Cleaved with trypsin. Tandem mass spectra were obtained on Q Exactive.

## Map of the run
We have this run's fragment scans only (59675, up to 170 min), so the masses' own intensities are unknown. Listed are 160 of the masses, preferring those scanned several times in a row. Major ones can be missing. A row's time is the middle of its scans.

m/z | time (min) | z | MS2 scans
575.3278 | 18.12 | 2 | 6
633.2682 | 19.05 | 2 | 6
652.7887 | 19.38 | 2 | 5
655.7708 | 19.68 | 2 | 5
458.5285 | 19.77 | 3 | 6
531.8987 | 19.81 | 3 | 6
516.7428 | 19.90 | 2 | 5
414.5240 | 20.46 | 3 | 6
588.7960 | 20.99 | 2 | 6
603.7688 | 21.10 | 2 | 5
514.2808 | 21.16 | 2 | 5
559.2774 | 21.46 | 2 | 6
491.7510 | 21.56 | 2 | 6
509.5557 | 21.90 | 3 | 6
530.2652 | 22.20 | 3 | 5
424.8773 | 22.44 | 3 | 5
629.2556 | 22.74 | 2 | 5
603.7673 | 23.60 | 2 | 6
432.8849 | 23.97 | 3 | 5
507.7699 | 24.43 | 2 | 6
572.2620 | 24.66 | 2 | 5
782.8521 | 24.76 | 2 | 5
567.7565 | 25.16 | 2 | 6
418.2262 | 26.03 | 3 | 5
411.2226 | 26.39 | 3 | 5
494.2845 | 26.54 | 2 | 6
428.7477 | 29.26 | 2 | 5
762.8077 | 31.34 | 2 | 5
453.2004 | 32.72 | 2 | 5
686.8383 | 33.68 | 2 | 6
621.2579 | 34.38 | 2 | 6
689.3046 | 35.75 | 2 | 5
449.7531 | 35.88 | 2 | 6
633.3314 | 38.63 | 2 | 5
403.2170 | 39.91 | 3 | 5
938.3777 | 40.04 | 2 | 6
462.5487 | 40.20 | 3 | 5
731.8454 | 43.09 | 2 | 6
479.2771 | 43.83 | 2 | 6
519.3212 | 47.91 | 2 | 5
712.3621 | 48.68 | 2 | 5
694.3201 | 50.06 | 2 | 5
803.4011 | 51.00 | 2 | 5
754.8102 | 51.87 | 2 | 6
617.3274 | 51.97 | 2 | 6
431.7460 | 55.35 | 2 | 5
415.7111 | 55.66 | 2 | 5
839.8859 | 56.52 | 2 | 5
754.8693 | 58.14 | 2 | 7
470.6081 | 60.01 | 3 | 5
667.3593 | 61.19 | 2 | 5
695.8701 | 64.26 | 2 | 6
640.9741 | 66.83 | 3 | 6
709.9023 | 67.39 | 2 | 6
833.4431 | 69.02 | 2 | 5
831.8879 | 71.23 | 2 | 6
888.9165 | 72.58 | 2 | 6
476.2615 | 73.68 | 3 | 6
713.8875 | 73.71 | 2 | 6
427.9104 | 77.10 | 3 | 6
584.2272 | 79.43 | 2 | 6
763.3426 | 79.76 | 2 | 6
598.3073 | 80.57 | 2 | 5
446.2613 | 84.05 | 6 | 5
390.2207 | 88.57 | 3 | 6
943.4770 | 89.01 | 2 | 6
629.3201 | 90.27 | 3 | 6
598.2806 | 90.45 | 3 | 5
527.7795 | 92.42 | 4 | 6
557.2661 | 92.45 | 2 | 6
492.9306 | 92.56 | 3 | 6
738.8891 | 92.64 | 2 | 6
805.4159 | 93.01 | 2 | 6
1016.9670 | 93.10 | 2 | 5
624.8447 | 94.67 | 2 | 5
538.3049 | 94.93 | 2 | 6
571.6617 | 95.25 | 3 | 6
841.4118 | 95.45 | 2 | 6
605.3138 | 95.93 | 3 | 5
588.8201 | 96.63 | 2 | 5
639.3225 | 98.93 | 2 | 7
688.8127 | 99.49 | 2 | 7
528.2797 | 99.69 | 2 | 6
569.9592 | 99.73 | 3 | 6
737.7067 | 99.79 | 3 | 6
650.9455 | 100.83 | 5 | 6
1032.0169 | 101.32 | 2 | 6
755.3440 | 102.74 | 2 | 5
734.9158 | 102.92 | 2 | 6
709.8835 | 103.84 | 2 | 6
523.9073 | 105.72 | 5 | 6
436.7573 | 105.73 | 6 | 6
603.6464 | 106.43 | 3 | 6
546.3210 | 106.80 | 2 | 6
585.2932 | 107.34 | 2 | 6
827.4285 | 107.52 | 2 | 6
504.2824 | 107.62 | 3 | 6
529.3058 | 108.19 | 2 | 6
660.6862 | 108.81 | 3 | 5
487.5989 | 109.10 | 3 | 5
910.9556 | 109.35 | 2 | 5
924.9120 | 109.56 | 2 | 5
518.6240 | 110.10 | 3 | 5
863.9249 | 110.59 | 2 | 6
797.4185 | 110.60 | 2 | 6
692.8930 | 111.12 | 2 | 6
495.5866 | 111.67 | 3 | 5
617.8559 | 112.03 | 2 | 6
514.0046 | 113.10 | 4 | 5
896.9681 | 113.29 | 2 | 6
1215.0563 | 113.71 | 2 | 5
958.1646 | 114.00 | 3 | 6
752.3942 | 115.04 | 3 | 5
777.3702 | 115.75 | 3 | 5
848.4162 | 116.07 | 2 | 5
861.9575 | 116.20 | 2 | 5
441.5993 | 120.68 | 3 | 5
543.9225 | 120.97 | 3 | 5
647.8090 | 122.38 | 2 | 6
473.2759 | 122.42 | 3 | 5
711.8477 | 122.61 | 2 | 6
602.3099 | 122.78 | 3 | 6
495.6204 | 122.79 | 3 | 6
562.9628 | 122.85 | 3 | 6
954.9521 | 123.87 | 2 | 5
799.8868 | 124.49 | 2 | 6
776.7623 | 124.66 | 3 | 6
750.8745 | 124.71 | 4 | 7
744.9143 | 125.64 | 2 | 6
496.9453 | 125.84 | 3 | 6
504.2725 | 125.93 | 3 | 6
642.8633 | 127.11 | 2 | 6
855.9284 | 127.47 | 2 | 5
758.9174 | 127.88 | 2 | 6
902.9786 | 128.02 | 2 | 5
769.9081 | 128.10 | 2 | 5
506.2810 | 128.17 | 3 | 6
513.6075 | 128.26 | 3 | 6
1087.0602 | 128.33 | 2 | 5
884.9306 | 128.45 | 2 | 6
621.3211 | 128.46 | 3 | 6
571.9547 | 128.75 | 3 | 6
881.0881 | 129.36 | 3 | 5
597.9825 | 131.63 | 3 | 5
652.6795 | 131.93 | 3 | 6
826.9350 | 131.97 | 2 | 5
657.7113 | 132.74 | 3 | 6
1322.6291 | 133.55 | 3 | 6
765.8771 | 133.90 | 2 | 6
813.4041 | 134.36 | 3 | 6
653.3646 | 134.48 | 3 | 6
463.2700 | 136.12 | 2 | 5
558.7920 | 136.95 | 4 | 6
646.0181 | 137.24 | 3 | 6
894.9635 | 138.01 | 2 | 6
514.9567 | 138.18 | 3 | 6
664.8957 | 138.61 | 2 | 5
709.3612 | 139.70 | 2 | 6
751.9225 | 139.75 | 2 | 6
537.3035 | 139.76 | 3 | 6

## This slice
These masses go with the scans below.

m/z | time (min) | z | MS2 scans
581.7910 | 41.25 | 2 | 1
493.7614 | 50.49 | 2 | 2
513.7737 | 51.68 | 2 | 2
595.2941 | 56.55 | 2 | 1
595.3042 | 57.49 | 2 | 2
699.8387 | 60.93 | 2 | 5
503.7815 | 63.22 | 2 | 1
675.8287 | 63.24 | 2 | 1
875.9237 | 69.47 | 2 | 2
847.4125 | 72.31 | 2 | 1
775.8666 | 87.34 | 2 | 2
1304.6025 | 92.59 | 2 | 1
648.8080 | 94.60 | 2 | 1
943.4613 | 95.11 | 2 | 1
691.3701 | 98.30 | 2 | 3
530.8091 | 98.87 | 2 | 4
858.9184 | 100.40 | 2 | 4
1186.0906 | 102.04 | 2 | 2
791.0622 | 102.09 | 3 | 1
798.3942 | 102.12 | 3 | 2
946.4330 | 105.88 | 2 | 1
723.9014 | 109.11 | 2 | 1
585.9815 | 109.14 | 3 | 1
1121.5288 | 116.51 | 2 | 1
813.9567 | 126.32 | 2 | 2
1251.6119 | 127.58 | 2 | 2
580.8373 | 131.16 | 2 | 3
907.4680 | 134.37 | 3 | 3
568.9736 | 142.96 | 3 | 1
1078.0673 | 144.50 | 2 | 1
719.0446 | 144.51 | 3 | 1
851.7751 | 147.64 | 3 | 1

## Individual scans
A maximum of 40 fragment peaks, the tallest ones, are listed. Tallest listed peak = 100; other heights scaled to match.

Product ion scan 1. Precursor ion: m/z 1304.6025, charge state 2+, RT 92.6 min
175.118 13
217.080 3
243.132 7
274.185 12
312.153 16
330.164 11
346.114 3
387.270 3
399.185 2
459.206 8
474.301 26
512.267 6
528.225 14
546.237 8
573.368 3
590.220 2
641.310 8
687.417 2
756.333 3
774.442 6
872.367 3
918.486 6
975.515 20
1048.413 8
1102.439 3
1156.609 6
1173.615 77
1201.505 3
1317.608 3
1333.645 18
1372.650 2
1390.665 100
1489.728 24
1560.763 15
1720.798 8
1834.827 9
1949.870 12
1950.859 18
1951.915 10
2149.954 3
Marked peaks:
ion	m/z
y1 +R	175.12
y2 +V	274.19
y3 +I	387.27
y4 +S	474.30
y5 +V	573.37
y6 +N	687.42
y7 +S	774.44
y9 +GS	918.49
y10 +G	975.52
y12 +PT	1173.62
y13 +C[Carbamidomethyl]	1333.65
y14 +G	1390.67
y15 +V	1489.73
y16 +A	1560.76
y17 +C[Carbamidomethyl]	1720.80
y18 +N	1834.83
y19 +D	1949.87
b2 +DT	217.08
b3 +L	330.16
b4 +E	459.21
b5 +S	546.24
b9	1048.41
y14-H2O	1372.65
b3-H2O	312.15
b5-H2O	528.23
b6-H2O	641.31
b7-H2O	756.33
b10-NH3	1102.44
b11-NH3	1201.51
int. LE	243.13
int. NC[Carbamidomethyl]A	346.11
y19 13C	1950.86
Leading candidate: DTLESIDNC[Carbamidomethyl]AVGC[Carbamidomethyl]PTGGSSNVSIVR
Est. probability: 0.99

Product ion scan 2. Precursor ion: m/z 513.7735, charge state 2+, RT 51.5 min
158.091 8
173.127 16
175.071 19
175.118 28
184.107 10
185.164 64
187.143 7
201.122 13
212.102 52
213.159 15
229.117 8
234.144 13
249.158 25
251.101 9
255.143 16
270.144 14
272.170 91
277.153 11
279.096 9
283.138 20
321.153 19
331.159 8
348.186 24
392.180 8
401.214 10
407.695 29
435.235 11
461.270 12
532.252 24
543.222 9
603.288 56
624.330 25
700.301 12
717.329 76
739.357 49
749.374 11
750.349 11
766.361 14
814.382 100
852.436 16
Marked peaks:
ion	m/z
y1 +R	175.12
y2 +P	272.17
y3 +E	401.21
y4 +M	532.25
y5 +A	603.29
y6 +N	717.33
y7 +P	814.38
y7++	407.70
b2 +LV	213.16
y1-NH3	158.09
y2-NH3	255.14
y6-NH3	700.30
a2	185.16
int. PN-CO	184.11
int. PN	212.10
int. PNA	283.14
int. PNAME	543.22
Leading candidate: LVPNAMEPR
Est. probability: 0.99

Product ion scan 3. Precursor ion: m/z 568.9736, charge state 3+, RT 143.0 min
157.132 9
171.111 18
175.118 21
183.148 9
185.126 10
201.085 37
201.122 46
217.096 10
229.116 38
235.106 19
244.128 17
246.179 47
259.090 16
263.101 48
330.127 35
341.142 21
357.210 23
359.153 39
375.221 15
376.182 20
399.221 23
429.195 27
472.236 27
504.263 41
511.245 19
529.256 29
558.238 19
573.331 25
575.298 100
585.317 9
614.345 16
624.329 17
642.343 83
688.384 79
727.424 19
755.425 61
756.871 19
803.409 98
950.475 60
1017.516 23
Marked peaks:
ion	m/z
y2 +VK	246.18
y3 +E	375.22
y4 +E	504.26
y5 +A	575.30
y6 +L	688.38
y7 +D	803.41
y8 +F	950.48
b2 +DK	244.13
b3 +D	359.15
b4 +I	472.24
b5 +L	585.32
b6 +G	642.34
b7 +I	755.43
b9 +FD	1017.52
y3-H2O	357.21
b3-H2O	341.14
b6-H2O	624.33
a6	614.35
a7	727.42
int. LA-CO	157.13
int. LG	171.11
int. LA	185.13
int. AE	201.09
int. DI-CO	201.12
int. DI	229.12
int. FD-CO	235.11
int. EE	259.09
int. FD	263.10
int. AEE	330.13
int. IFD	376.18
int. DILG	399.22
int. DLAE	429.20
Leading candidate: DKDILGIFDLAEEVK
Est. probability: 0.99

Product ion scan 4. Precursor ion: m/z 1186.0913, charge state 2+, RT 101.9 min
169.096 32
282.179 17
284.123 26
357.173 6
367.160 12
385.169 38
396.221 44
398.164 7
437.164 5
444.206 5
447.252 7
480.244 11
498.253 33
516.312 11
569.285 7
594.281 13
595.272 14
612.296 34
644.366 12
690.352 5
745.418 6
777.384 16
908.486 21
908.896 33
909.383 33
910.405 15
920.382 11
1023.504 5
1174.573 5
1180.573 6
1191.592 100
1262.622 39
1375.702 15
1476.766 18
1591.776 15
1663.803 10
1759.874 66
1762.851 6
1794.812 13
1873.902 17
Marked peaks:
ion	m/z
y5	516.31
y7 +GA	644.37
y8 +T	745.42
y9 +Y	908.49
y10 +D	1023.50
y12 +PA	1191.59
y13 +A	1262.62
y14 +L	1375.70
y15 +T	1476.77
y16 +D	1591.78
y18 +PA	1759.87
y19 +N	1873.90
b4	385.17
b5 +L	498.25
b6 +N	612.30
b12	1180.57
y12-NH3	1174.57
b4-H2O	367.16
b5-H2O	480.24
b6-H2O	594.28
b6-NH3	595.27
a4	357.17
int. PA	169.10
int. PAL	282.18
int. DPA	284.12
int. PALN	396.22
int. NPAD	398.16
int. DYTG	437.16
int. PADTLA	569.29
Leading candidate: TDPALNPADTLAPADYTGANAALK
Est. probability: 0.99

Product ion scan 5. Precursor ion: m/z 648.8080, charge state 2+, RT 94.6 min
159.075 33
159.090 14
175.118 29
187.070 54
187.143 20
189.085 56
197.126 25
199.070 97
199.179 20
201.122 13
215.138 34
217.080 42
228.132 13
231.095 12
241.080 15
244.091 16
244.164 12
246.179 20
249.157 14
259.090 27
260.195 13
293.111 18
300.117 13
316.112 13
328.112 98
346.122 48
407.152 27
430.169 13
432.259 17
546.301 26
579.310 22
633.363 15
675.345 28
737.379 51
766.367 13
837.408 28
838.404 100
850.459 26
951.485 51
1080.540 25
Marked peaks:
ion	m/z
y2 +VK	246.18
y3 +W	432.26
y4 +N	546.30
y5 +E	675.35
y6 +Y	838.40
y7 +I	951.49
y8 +E	1080.54
b2 +DT	217.08
b3 +E	346.12
b2-H2O	199.07
b3-H2O	328.11
a2	189.09
int. TE	231.10
int. EN	244.09
int. YE	293.11
int. YEN	407.15
int. ENW	430.17
Imm-W	159.09
Leading candidate: DTEIYENWVK
Est. probability: 0.99

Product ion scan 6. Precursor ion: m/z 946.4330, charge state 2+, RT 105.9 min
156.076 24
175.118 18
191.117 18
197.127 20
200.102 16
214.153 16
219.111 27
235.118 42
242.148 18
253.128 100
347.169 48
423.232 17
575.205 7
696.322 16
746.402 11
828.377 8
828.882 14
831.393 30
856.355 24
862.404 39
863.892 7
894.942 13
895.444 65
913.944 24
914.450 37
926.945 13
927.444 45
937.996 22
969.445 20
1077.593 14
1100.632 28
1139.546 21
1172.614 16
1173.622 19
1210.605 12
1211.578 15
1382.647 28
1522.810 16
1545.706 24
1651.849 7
Marked peaks:
ion	m/z
y1 +H	156.08
y2 +P	253.13
y4 +GL	423.23
y7 +GTD	696.32
y8 +C[Carbamidomethyl]	856.36
y9 +L	969.45
y11 +GL	1139.55
y15	1545.71
b2 +FA	219.11
b3 +Q	347.17
y2-H2O	235.12
y16-H2O++	828.38
y17-H2O++	863.89
a2	191.12
int. AQ	200.10
int. AGL	242.15
y16-H2O++ 13C	828.88
Leading candidate: FAQYGDAGLLC[Carbamidomethyl]GTDGLPH
Est. probability: 0.99

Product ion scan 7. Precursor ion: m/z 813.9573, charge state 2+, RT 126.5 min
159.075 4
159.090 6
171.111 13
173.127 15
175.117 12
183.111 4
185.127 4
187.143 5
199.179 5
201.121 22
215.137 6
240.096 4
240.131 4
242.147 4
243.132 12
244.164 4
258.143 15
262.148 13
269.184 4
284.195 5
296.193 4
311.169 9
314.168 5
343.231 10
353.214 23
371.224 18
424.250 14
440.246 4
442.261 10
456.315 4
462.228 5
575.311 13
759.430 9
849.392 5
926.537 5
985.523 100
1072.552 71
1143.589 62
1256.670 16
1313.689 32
Marked peaks:
ion	m/z
y1 +R	175.12
y2 +S	262.15
y4 +AE	462.23
y5 +L	575.31
y7 +AI	759.43
y9 +PE	985.52
y10 +S	1072.55
y11 +A	1143.59
y12 +L	1256.67
y13 +G	1313.69
b2 +IS	201.12
b4 +IG	371.22
b2-H2O	183.11
b3-H2O	296.19
b4-H2O	353.21
a2	173.13
a4	343.23
int. AS	159.08
int. IG	171.11
int. LA	185.13
int. SIG-H2O	240.13
int. GLA	242.15
int. SIG	258.14
int. IGL	284.20
int. EAI	314.17
Leading candidate: ISIGLASPEAILAESR
Est. probability: 0.99

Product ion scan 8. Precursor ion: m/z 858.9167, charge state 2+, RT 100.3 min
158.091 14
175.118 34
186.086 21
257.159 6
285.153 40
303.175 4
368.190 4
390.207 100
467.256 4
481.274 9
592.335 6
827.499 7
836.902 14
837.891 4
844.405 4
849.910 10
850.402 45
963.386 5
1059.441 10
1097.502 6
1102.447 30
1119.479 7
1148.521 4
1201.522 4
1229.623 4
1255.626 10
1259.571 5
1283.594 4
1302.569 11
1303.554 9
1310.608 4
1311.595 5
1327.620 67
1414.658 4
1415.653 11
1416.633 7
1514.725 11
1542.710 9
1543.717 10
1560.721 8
Marked peaks:
ion	m/z
y1 +R	175.12
y2 +Q	303.18
y3 +S	390.21
y9	1119.48
b2 +NA	186.09
b3 +V	285.15
b12	1327.62
b13 +S	1414.66
b14 +Q	1542.71
y9-NH3	1102.45
y10-NH3	1201.52
y11-NH3	1302.57
y12-NH3	1415.65
y13-NH3	1514.73
b5-H2O	481.27
a2	158.09
a3	257.16
precursor-H2O++	849.91
precursor-NH3++	850.40
b14 13C	1543.72
Leading candidate: NAVITVPAYFNDSQR, carrying a sodium ion in place of a proton (+21.982 Da) at an undetermined site
Est. probability: 0.40
Lower-ranked matches: something else (0.60)

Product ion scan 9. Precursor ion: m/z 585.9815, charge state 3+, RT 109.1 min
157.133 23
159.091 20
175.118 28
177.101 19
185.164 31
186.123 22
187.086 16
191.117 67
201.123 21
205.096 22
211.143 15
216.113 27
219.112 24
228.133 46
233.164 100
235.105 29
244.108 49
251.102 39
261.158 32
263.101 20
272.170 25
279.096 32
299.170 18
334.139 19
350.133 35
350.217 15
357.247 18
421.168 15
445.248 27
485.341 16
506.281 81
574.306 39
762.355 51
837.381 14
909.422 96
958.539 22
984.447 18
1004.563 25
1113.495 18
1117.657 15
Marked peaks:
ion	m/z
y3 +PIK	357.25
y4 +K	485.34
y8	1004.56
y9 +I	1117.66
b2 +AF	219.11
b3 +D	334.14
a2	191.12
Leading candidate: AFDYAAIDYLQKPIK
Est. probability: 0.80
Lower-ranked matches: something else (0.20)

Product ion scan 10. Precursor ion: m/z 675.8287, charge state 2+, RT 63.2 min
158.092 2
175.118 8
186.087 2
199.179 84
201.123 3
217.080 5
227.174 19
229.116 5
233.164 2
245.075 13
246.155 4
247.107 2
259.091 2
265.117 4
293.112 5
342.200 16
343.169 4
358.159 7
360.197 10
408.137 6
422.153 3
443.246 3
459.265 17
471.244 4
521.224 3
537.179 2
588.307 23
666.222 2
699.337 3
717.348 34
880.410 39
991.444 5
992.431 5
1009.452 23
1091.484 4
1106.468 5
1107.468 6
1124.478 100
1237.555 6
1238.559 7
Marked peaks: no assignments
Leading candidate: none found

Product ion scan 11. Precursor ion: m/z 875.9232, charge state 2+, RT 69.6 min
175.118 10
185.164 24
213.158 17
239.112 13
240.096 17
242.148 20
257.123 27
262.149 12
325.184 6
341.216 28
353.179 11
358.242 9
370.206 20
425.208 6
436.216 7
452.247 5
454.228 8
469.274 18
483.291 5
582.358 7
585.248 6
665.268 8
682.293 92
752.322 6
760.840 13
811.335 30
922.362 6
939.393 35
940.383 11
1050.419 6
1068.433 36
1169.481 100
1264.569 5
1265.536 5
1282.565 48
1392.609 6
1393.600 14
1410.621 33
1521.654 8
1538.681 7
Marked peaks:
ion	m/z
y1 +R	175.12
y2 +S	262.15
y3 +Y	425.21
y5 +PC[Carbamidomethyl]	682.29
y6 +E	811.34
y7 +Q	939.39
y8 +E	1068.43
y9 +T	1169.48
y10 +L	1282.57
y11 +Q	1410.62
y12 +Q	1538.68
b2 +VL	213.16
b3 +Q	341.22
b4 +Q	469.27
b5 +L	582.36
y5-NH3	665.27
y7-NH3	922.36
y8-H2O	1050.42
y10-NH3	1265.54
y11-H2O	1392.61
y11-NH3	1393.60
y12-NH3	1521.65
y12-H2O++	760.84
b4-NH3	452.25
a2	185.16
int. LQ	242.15
int. QQ	257.12
int. LQQ	370.21
int. LQQL	483.29
Leading candidate: VLQQLTEQEPC[Carbamidomethyl]YSR
Est. probability: 0.99

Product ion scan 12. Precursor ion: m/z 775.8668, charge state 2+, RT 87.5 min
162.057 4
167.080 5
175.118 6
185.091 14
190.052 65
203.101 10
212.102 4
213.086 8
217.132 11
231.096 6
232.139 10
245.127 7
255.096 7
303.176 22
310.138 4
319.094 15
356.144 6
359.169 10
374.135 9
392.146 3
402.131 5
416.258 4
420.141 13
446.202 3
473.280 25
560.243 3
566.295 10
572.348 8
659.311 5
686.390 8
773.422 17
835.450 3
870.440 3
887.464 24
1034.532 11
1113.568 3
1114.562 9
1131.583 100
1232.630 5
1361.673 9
Marked peaks:
ion	m/z
y1 +R	175.12
y2 +G	232.14
y3 +A	303.18
y4 +I	416.26
y5 +G	473.28
y6 +V	572.35
y7 +N	686.39
y8 +S	773.42
y9 +N	887.46
y10 +F	1034.53
y11 +P	1131.58
y11++	566.30
y12 +T	1232.63
y13 +E	1361.67
b1 +[Acetyl]-M[Oxidation]	190.05
b2 +E	319.09
b3 +T	420.14
y9-NH3	870.44
y11-H2O	1113.57
y11-NH3	1114.56
b2-CH4SO	255.10
b3-CH4SO	356.14
b3-H2O	402.13
a1	162.06
a3	392.15
int. ET-CO	203.10
int. ET-H2O	213.09
int. PF-CO	217.13
int. ET	231.10
int. PF	245.13
int. PFN	359.17
int. PFNS	446.20
int. PFNSN	560.24
int. PFNSNV	659.31
Leading candidate: [Acetyl]-M[Oxidation]ETPFNSNVGIAGR
Est. probability: 0.99

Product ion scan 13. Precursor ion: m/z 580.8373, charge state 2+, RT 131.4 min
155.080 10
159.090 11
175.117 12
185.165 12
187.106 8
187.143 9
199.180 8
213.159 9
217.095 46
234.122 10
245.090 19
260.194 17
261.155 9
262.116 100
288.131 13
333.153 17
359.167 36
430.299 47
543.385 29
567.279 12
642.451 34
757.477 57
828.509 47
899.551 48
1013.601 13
Marked peaks:
ion	m/z
y2 +IK	260.19
y5 +VAL	543.39
y6 +V	642.45
y7 +D	757.48
y8 +A	828.51
y9 +A	899.55
y10 +N	1013.60
b2 +FN	262.12
b3 +A	333.15
b2-NH3	245.09
a2	234.12
Leading candidate: FNAADVVALIK
Est. probability: 0.99

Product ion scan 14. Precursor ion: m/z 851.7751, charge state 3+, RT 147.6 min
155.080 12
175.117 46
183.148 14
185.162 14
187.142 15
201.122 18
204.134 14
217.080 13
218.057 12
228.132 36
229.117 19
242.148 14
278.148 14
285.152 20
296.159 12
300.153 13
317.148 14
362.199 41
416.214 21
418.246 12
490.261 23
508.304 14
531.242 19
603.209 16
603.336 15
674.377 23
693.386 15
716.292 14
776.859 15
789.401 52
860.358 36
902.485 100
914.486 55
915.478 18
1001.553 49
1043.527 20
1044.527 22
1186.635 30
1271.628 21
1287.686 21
Marked peaks: no assignments
Leading candidate: no reliable match

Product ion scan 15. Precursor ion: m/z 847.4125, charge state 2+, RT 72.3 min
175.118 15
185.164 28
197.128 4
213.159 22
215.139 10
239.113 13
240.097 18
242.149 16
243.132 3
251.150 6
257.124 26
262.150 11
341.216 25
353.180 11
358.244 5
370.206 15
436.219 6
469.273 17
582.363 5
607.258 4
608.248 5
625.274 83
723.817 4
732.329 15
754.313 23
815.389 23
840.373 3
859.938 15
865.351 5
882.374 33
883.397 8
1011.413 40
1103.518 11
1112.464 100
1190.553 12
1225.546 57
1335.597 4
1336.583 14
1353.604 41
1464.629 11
Against scan 11, this peptide measures about 57.02 Da lighter. Recurring here: scan 11's b2, b3, b4, b5, y1 and y2. Shifted by that mass: scan 11's y5 to 625.27, y6 to 754.31, y7 to 882.37, y8 to 1011.41, y9 to 1112.46.
Marked peaks:
ion	m/z
y1 +R	175.12
y2 +S	262.15
y5 +PCY	625.27
y6 +E	754.31
y7 +Q	882.37
y8 +E	1011.41
y9 +T	1112.46
y10 +L	1225.55
y11 +Q	1353.60
b2 +VL	213.16
b3 +Q	341.22
b4 +Q	469.27
b5 +L	582.36
y5-H2O	607.26
y5-NH3	608.25
y7-NH3	865.35
y11-H2O	1335.60
y11-NH3	1336.58
y12-NH3	1464.63
y12-H2O++	732.33
a2	185.16
int. LT-H2O	197.13
int. LT	215.14
int. LQ	242.15
int. QQ	257.12
int. LQQ	370.21
Leading candidate: VLQQLTEQEPCYSR
Est. probability: 0.99

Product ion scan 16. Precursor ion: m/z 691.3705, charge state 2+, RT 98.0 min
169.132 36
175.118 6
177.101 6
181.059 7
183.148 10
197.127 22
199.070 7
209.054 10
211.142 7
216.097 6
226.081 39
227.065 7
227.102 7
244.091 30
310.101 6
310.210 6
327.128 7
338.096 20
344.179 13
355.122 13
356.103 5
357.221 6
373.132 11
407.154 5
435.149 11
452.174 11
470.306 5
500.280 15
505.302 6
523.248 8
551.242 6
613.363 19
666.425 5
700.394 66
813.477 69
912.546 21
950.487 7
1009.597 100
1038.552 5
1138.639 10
Marked peaks:
ion	m/z
y3 +PID	344.18
y4 +R	500.28
y5 +L	613.36
y6 +S	700.39
y7 +L	813.48
y8 +V	912.55
y9 +P	1009.60
y9++	505.30
y10 +E	1138.64
b2 +EN	244.09
b3 +E	373.13
b9	1038.55
b2-H2O	226.08
b2-NH3	227.07
b3-H2O	355.12
b3-NH3	356.10
b4-H2O	452.17
b5-H2O	551.24
a2	216.10
int. PV-CO	169.13
int. PI-CO	183.15
int. PV	197.13
int. PI	211.14
int. EP	227.10
int. PVL	310.21
int. SLR	357.22
int. LSLR	470.31
int. PVLSLR	666.43
Leading candidate: ENEPVLSLRPID
Est. probability: 0.99

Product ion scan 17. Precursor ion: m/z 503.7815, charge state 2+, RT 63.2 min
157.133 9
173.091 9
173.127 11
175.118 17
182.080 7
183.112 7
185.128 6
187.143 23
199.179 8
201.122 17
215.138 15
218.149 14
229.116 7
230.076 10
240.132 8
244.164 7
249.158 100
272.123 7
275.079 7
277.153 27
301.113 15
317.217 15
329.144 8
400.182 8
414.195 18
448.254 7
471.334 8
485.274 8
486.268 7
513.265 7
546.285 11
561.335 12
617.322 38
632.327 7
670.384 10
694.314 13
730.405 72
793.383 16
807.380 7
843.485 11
Marked peaks:
ion	m/z
y2 +AK	218.15
y3 +V	317.22
y5 +ND	546.29
y6 +A	617.32
y7 +L	730.41
y8 +L	843.49
b2 +YL	277.15
y2-NH3	201.12
a2	249.16
int. LA-CO	157.13
int. LA	185.13
int. ND	230.08
int. AND	301.11
int. NDV	329.14
int. ANDV	400.18
int. LAND	414.20
Leading candidate: YLLANDVAK
Est. probability: 0.95

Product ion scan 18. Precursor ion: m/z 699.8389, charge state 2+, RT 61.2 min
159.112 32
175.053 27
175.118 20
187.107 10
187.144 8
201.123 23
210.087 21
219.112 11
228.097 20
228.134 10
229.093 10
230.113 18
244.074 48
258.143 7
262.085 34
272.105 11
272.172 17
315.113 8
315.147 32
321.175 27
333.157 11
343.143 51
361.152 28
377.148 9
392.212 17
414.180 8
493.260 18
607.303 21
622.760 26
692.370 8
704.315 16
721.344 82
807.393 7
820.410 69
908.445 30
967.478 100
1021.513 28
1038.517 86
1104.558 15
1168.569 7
Marked peaks:
ion	m/z
y3 +SSK	321.18
y4 +A	392.21
y5 +T	493.26
y6 +N	607.30
y7 +N	721.34
y8 +V	820.41
y9 +F	967.48
y10 +A	1038.52
b2 +AC	175.05
b3 +S	262.09
b4 +V	361.15
y7-NH3	704.32
b3-H2O	244.07
b4-H2O	343.14
b5-H2O	414.18
a4	333.16
int. SV-CO	159.11
int. SV	187.11
int. AF	219.11
int. NN	229.09
int. SVA	258.14
Leading candidate: ACSVAFVNNTASSK
Est. probability: 0.99

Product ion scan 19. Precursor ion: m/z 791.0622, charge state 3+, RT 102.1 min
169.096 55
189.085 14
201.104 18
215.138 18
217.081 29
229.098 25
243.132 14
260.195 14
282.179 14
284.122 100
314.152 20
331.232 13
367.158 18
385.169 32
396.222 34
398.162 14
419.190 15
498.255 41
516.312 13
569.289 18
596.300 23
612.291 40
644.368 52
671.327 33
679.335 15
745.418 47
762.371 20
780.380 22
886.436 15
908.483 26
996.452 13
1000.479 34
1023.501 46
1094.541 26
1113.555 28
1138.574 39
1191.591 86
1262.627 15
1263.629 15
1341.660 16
The same neutral mass as scan 4, at another charge and at about the same time. The peaks in common include scan 4's b6, y5, y7, y8, y9, y10, y12 and y13.
Marked peaks:
ion	m/z
y2 +LK	260.20
y3 +A	331.23
y5 +NA	516.31
y7 +GA	644.37
y8 +T	745.42
y9 +Y	908.48
y10 +D	1023.50
y11 +A	1094.54
y12 +P	1191.59
y12++	596.30
y13 +A	1262.63
b2 +TD	217.08
b4 +PA	385.17
b5 +L	498.26
b6 +N	612.29
b8 +PA	780.38
b10 +DT	996.45
b4-H2O	367.16
b8-H2O	762.37
a2	189.09
int. PA	169.10
int. TL	215.14
int. PAL	282.18
int. DPA	284.12
int. PALN	396.22
int. NPAD	398.16
int. PADTLA	569.29
y13 13C	1263.63
Leading candidate: TDPALNPADTLAPADYTGANAALK
Est. probability: 0.99

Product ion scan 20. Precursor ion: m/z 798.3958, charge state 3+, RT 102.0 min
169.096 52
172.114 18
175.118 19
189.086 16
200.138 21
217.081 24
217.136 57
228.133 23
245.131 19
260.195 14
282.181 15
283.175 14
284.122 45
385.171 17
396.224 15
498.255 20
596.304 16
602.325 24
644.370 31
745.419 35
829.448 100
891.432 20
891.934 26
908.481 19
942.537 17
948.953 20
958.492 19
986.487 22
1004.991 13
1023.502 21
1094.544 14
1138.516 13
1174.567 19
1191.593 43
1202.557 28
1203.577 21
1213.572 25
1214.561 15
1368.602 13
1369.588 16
Marked peaks:
ion	m/z
y2 +LK	260.20
y7	644.37
y8 +T	745.42
y9 +Y	908.48
y10 +D	1023.50
y11 +A	1094.54
y12 +P	1191.59
y12++	596.30
y18++	891.43
y20++ +LN	1004.99
b2 +TD	217.08
b4 +PA	385.17
b5 +L	498.26
b12	1202.56
y12-NH3	1174.57
a2	189.09
int. PAL	282.18
int. DPA	284.12
int. PALN	396.22
y18++ 13C	891.93
Leading candidate: TDPALNPADTLAPADYTGANAALK with a sodium ion in place of a proton (+21.982 Da) (unlocalised)
Est. probability: 0.40
Lower-ranked matches: something else (0.60)

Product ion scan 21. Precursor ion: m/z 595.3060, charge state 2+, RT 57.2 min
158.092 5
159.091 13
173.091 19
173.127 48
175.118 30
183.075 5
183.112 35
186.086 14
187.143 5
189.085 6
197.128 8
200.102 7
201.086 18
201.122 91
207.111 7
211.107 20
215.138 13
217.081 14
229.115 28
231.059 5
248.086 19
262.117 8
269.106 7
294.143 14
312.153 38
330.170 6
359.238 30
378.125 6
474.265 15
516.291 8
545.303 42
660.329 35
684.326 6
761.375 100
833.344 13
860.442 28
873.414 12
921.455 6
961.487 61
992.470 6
Marked peaks:
ion	m/z
y1 +R	175.12
y3 +IA	359.24
y4 +D	474.27
y5 +A	545.30
y6 +D	660.33
y7 +T	761.38
y8 +V	860.44
y9 +T	961.49
b2 +EV	229.12
y1-NH3	158.09
b2-H2O	211.11
b3-H2O	312.15
a2	201.12
int. TD-CO	189.09
int. TD	217.08
Leading candidate: EVTVTDADIAR
Est. probability: 0.99

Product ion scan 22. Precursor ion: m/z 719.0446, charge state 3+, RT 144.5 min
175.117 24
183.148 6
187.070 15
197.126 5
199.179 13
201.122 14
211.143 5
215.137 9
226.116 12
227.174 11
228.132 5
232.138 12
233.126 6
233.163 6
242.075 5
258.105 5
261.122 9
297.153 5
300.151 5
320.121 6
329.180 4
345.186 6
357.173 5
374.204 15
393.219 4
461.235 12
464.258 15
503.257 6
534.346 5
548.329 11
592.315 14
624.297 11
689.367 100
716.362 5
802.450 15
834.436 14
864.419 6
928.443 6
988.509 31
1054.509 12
Marked peaks:
ion	m/z
y1 +R	175.12
y3 +FA	393.22
y4 +A	464.26
y5 +Q	592.32
y6 +P	689.37
y6++	345.19
y7 +L	802.45
y9 +GE	988.51
b4	461.24
b5 +Y	624.30
b7 +PL	834.44
b9 +YG	1054.51
int. PL-CO	183.15
int. GE	187.07
int. PL	211.14
int. PQ	226.12
int. GLG	228.13
int. PY-CO	233.13
int. PY	261.12
int. PQA	297.15
int. LGE	300.15
int. GLGE	357.17
int. PYL	374.20
Leading candidate: SPYLYPLYGLGELPQAFAR
Est. probability: 0.98

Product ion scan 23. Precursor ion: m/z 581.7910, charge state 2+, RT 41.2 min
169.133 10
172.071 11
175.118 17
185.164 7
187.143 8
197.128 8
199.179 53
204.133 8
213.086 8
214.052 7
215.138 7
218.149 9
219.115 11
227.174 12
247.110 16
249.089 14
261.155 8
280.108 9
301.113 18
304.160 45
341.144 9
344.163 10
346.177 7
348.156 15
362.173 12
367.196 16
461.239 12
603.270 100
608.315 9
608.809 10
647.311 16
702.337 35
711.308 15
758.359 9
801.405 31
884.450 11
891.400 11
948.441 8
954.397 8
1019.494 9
Marked peaks:
ion	m/z
y1 +R	175.12
y2 +E	304.16
y5 +PSD	603.27
y6 +V	702.34
y7 +V	801.41
y8 +M[Oxidation]	948.44
b2 +IT	215.14
b3 +M[Oxidation]	362.17
b4 +V	461.24
b2-H2O	197.13
b3-H2O	344.16
a2	187.14
int. M[Oxidation]V-CO	219.12
int. M[Oxidation]V	247.11
int. TM[Oxidation]	249.09
int. M[Oxidation]VV	346.18
int. TM[Oxidation]V	348.16
Leading candidate: ITM[Oxidation]VVPSDER
Est. probability: 0.99

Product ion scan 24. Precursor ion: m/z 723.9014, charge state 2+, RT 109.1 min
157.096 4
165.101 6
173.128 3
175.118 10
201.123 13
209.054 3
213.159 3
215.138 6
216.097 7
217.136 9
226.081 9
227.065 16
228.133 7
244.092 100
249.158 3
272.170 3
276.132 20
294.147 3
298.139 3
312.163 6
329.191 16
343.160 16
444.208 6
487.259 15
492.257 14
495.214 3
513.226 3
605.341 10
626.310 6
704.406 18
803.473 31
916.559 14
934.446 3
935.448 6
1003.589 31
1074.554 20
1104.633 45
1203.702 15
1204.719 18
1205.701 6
Marked peaks:
ion	m/z
y1 +R	175.12
y2 +P	272.17
y3 +G	329.19
y4 +Y	492.26
y5 +L	605.34
y6 +V	704.41
y7 +V	803.47
y8 +I	916.56
y9 +S	1003.59
y10 +T	1104.63
y11 +V	1203.70
b2 +DQ	244.09
b3 +V	343.16
b4 +T	444.21
y3-NH3	312.16
b2-H2O	226.08
b2-NH3	227.07
b5-H2O	513.23
b6-H2O	626.31
a2	216.10
int. VT-CO	173.13
int. VT	201.12
int. IV	213.16
int. QV	228.13
Leading candidate: DQVTSIVVLYGPR
Est. probability: 0.99

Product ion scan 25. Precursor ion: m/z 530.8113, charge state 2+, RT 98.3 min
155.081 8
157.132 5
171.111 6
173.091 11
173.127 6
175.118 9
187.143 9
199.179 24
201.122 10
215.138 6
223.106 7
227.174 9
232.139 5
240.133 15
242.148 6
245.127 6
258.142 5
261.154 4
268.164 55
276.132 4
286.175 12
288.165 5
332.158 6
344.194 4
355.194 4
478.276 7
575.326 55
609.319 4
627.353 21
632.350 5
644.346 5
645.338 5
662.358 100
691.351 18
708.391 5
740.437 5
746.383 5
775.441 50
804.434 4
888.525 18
Marked peaks:
ion	m/z
y1 +R	175.12
y2 +G	232.14
y4 +FV	478.28
y5 +P	575.33
y5++	288.17
y6 +S	662.36
y7 +I	775.44
y8 +L	888.53
b2 +AT	173.09
b3 +L	286.18
y6-H2O	644.35
b2-H2O	155.08
b3-H2O	268.16
int. IS-CO	173.13
int. TL-CO	187.14
int. LI-CO	199.18
int. IS	201.12
int. TL	215.14
int. LI	227.17
int. PF	245.13
int. SPF	332.16
int. PFV	344.19
Leading candidate: ATLISPFVGR
Est. probability: 0.99

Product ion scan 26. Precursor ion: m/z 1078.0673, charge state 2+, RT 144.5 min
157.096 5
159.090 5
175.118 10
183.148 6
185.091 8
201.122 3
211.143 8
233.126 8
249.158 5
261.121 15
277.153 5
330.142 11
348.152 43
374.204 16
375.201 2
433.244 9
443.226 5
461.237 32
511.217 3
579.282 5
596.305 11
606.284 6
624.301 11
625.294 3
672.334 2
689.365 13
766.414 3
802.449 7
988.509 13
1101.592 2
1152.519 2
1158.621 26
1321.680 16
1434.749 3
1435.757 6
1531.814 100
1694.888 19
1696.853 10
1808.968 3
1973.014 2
The same neutral mass as scan 22, in a different charge state and at about the same time. Recurring here: scan 22's b4, b5, y1, y6, y7 and y9.
Marked peaks:
ion	m/z
y1 +R	175.12
y6	689.37
y7 +L	802.45
y9 +GE	988.51
y10 +L	1101.59
y11 +G	1158.62
y12 +Y	1321.68
y13 +L	1434.75
y14 +P	1531.81
y14++	766.41
y15 +Y	1694.89
b2 +SP	185.09
b3 +Y	348.15
b4 +L	461.24
b5 +Y	624.30
y6-NH3	672.33
b3-H2O	330.14
b4-H2O	443.23
b5-H2O	606.28
a2	157.10
a4	433.24
a5	596.31
int. PL-CO	183.15
int. PL	211.14
int. PY-CO	233.13
int. YL-CO	249.16
int. PY	261.12
int. YL	277.15
int. PYL	374.20
Leading candidate: SPYLYPLYGLGELPQAFAR
Est. probability: 0.98

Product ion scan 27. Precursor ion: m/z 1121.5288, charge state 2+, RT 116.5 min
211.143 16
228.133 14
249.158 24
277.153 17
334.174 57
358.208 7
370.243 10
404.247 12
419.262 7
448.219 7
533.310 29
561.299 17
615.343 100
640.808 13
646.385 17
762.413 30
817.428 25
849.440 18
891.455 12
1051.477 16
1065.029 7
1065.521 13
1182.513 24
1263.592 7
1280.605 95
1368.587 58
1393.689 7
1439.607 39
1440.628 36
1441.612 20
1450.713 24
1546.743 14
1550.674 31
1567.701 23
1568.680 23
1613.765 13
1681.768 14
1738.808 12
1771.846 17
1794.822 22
Marked peaks:
ion	m/z
y4	404.25
y6 +PN	615.34
y7 +F	762.41
y8 +E	891.46
y9 +C[Carbamidomethyl]	1051.48
y10 +M	1182.51
y12 +GE	1368.59
y13 +A	1439.61
y14 +Q	1567.70
y17 +GGI	1794.82
b2 +IY	277.15
b3 +G	334.17
b6 +LGG	561.30
y14-NH3	1550.67
a2	249.16
int. GLG	228.13
Leading candidate: IYGLGGIQAGEMC[Carbamidomethyl]EFPNSGIK selected as M+1
Est. probability: 0.60
Lower-ranked matches: IYGLGGIQ[Deamidated]AGEMC[Carbamidomethyl]EFPNSGIK (0.30)
Either deamidation, or the instrument picked a heavier isotope.

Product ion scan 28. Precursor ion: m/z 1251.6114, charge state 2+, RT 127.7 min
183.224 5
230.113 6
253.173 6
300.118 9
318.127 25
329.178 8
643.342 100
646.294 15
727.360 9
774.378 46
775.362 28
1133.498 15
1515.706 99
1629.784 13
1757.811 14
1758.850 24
Marked peaks:
ion	m/z
y6	643.34
y7 +M	774.38
y14	1515.71
y16 +EL	1757.81
b3 +TTD	318.13
b7	646.29
b16	1629.78
b3-H2O	300.12
b8-H2O	727.36
int. TGA	230.11
int. VTGA	329.18
Leading candidate: TTDVTGAVELPEGVEMVMPGDNLK
Est. probability: 0.90

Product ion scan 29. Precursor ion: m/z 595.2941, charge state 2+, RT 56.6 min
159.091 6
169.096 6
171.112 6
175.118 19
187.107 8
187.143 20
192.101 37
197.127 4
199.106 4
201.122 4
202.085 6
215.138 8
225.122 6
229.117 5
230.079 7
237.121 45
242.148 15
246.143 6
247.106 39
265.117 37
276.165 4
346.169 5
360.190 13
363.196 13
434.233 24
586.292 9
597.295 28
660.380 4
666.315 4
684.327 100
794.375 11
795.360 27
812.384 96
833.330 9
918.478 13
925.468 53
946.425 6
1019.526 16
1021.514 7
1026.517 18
Marked peaks:
ion	m/z
y1 +R	175.12
y2 +T	276.17
y3 +S	363.20
y4 +A	434.23
y5 +Y	597.30
y6 +S	684.33
y7 +Q	812.38
y8 +I	925.47
y9 +T	1026.52
b2 +YT	265.12
y3-NH3	346.17
y6-H2O	666.32
y7-H2O	794.38
y7-NH3	795.36
b2-H2O	247.11
b3-H2O	360.19
a2	237.12
precursor-H2O++	586.29
int. TI-CO	187.14
int. TI-H2O	197.13
int. TI	215.14
int. IQ	242.15
Leading candidate: YTIQSYASTR
Est. probability: 0.99

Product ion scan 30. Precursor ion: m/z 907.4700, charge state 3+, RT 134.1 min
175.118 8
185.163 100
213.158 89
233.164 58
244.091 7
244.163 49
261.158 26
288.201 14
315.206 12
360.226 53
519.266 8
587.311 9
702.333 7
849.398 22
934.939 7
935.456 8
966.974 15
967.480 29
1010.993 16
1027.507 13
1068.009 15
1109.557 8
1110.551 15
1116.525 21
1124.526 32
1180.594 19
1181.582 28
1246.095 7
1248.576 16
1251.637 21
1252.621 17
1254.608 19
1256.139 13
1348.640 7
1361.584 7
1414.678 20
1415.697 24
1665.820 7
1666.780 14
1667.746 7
Marked peaks:
ion	m/z
y2 +PK	244.16
y5 +QNT	587.31
y6 +D	702.33
y7 +F	849.40
y9 +FL	1109.56
y10 +A	1180.59
y11 +A	1251.64
y12 +Y	1414.68
y14 +NH	1665.82
y17++ +PAV	966.97
y20++ +NNS	1124.53
y22++ +FI	1254.61
b2 +VI	213.16
b3 +F	360.23
y22-NH3++	1246.10
a2	185.16
int. IF-CO	233.16
int. DQ	244.09
int. IF	261.16
int. PAVNH	519.27
y17++ 13C	967.48
Leading candidate: VIFINNSPAVNHYAAFLFDQNTPK
Est. probability: 0.99

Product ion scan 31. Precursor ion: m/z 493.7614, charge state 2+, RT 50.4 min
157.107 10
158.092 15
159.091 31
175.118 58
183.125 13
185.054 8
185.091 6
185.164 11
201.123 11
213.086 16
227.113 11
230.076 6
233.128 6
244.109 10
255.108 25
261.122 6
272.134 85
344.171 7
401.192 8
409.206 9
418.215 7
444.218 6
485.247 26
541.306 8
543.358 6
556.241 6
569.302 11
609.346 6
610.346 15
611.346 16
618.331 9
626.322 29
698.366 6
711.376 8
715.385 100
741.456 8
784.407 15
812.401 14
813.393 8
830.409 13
Marked peaks:
ion	m/z
y1 +R	175.12
y3 +GW	418.22
y5 +SL	618.33
y6 +P	715.39
y7 +D	830.41
b2 +RD	272.13
b5 +PSL	569.30
b6 +G	626.32
b7 +W	812.40
y1-H2O	157.11
y1-NH3	158.09
y2-NH3	344.17
y3-NH3	401.19
b2-NH3	255.11
a5	541.31
a7	784.41
precursor-NH3++	485.25
int. PS	185.09
int. SL	201.12
int. DP	213.09
int. GW	244.11
Imm-W	159.09
Leading candidate: RDPSLGWR
Est. probability: 0.99

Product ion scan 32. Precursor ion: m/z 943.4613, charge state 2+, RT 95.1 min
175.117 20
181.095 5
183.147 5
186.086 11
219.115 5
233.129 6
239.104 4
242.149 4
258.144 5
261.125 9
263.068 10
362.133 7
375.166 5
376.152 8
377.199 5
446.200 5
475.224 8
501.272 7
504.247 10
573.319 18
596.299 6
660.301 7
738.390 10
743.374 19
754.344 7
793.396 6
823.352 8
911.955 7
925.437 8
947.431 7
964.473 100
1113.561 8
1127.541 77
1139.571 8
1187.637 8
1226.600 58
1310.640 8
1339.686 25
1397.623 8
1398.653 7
Marked peaks:
ion	m/z
y1 +R	175.12
y5	504.25
y7 +SY	754.34
y9 +PL	964.47
y10 +Y	1127.54
y11 +V	1226.60
y12 +I	1339.69
b2 +GQ	186.09
b6	660.30
b6-CH4SO	596.30
int. M[Oxidation]I-CO	233.13
int. M[Oxidation]I	261.13
int. DM[Oxidation]	263.07
int. VDM[Oxidation]	362.13
int. DM[Oxidation]I	376.15
Leading candidate: GQVDM[Oxidation]IVYPLSYSGGQR
Est. probability: 0.99

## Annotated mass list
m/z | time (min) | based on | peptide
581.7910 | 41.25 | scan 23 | ITM[Oxidation]VVPSDER
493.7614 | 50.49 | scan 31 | RDPSLGWR
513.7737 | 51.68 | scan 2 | LVPNAMEPR
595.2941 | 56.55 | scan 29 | YTIQSYASTR
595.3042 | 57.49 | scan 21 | EVTVTDADIAR
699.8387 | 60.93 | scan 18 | ACSVAFVNNTASSK
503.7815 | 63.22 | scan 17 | YLLANDVAK
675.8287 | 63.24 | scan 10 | unknown
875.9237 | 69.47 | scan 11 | VLQQLTEQEPC[Carbamidomethyl]YSR
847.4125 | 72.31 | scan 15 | VLQQLTEQEPCYSR
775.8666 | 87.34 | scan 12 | [Acetyl]-M[Oxidation]ETPFNSNVGIAGR
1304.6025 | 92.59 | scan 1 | DTLESIDNC[Carbamidomethyl]AVGC[Carbamidomethyl]PTGGSSNVSIVR
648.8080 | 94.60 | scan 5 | DTEIYENWVK
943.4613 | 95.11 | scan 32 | GQVDM[Oxidation]IVYPLSYSGGQR
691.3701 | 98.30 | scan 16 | ENEPVLSLRPID
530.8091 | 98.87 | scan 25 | ATLISPFVGR
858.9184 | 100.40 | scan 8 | NAVITVPAYFNDSQR, carrying a sodium ion in place of a proton (+21.982 Da) at an undetermined site (only a guess)
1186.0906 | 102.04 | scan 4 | TDPALNPADTLAPADYTGANAALK
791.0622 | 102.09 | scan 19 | TDPALNPADTLAPADYTGANAALK
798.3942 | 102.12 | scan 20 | TDPALNPADTLAPADYTGANAALK + a sodium ion in place of a proton (+21.982 Da) (site open) (only a guess)
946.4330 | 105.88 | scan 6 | FAQYGDAGLLC[Carbamidomethyl]GTDGLPH
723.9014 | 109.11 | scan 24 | DQVTSIVVLYGPR
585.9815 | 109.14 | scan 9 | AFDYAAIDYLQKPIK (uncertain)
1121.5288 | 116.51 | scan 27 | IYGLGGIQAGEMC[Carbamidomethyl]EFPNSGIK selected as M+1 (uncertain)
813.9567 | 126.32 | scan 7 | ISIGLASPEAILAESR
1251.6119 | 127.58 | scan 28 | TTDVTGAVELPEGVEMVMPGDNLK
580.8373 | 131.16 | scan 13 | FNAADVVALIK
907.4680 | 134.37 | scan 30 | VIFINNSPAVNHYAAFLFDQNTPK
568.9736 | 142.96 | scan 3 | DKDILGIFDLAEEVK
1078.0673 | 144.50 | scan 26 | SPYLYPLYGLGELPQAFAR
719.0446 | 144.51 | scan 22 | SPYLYPLYGLGELPQAFAR
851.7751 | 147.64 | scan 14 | unknown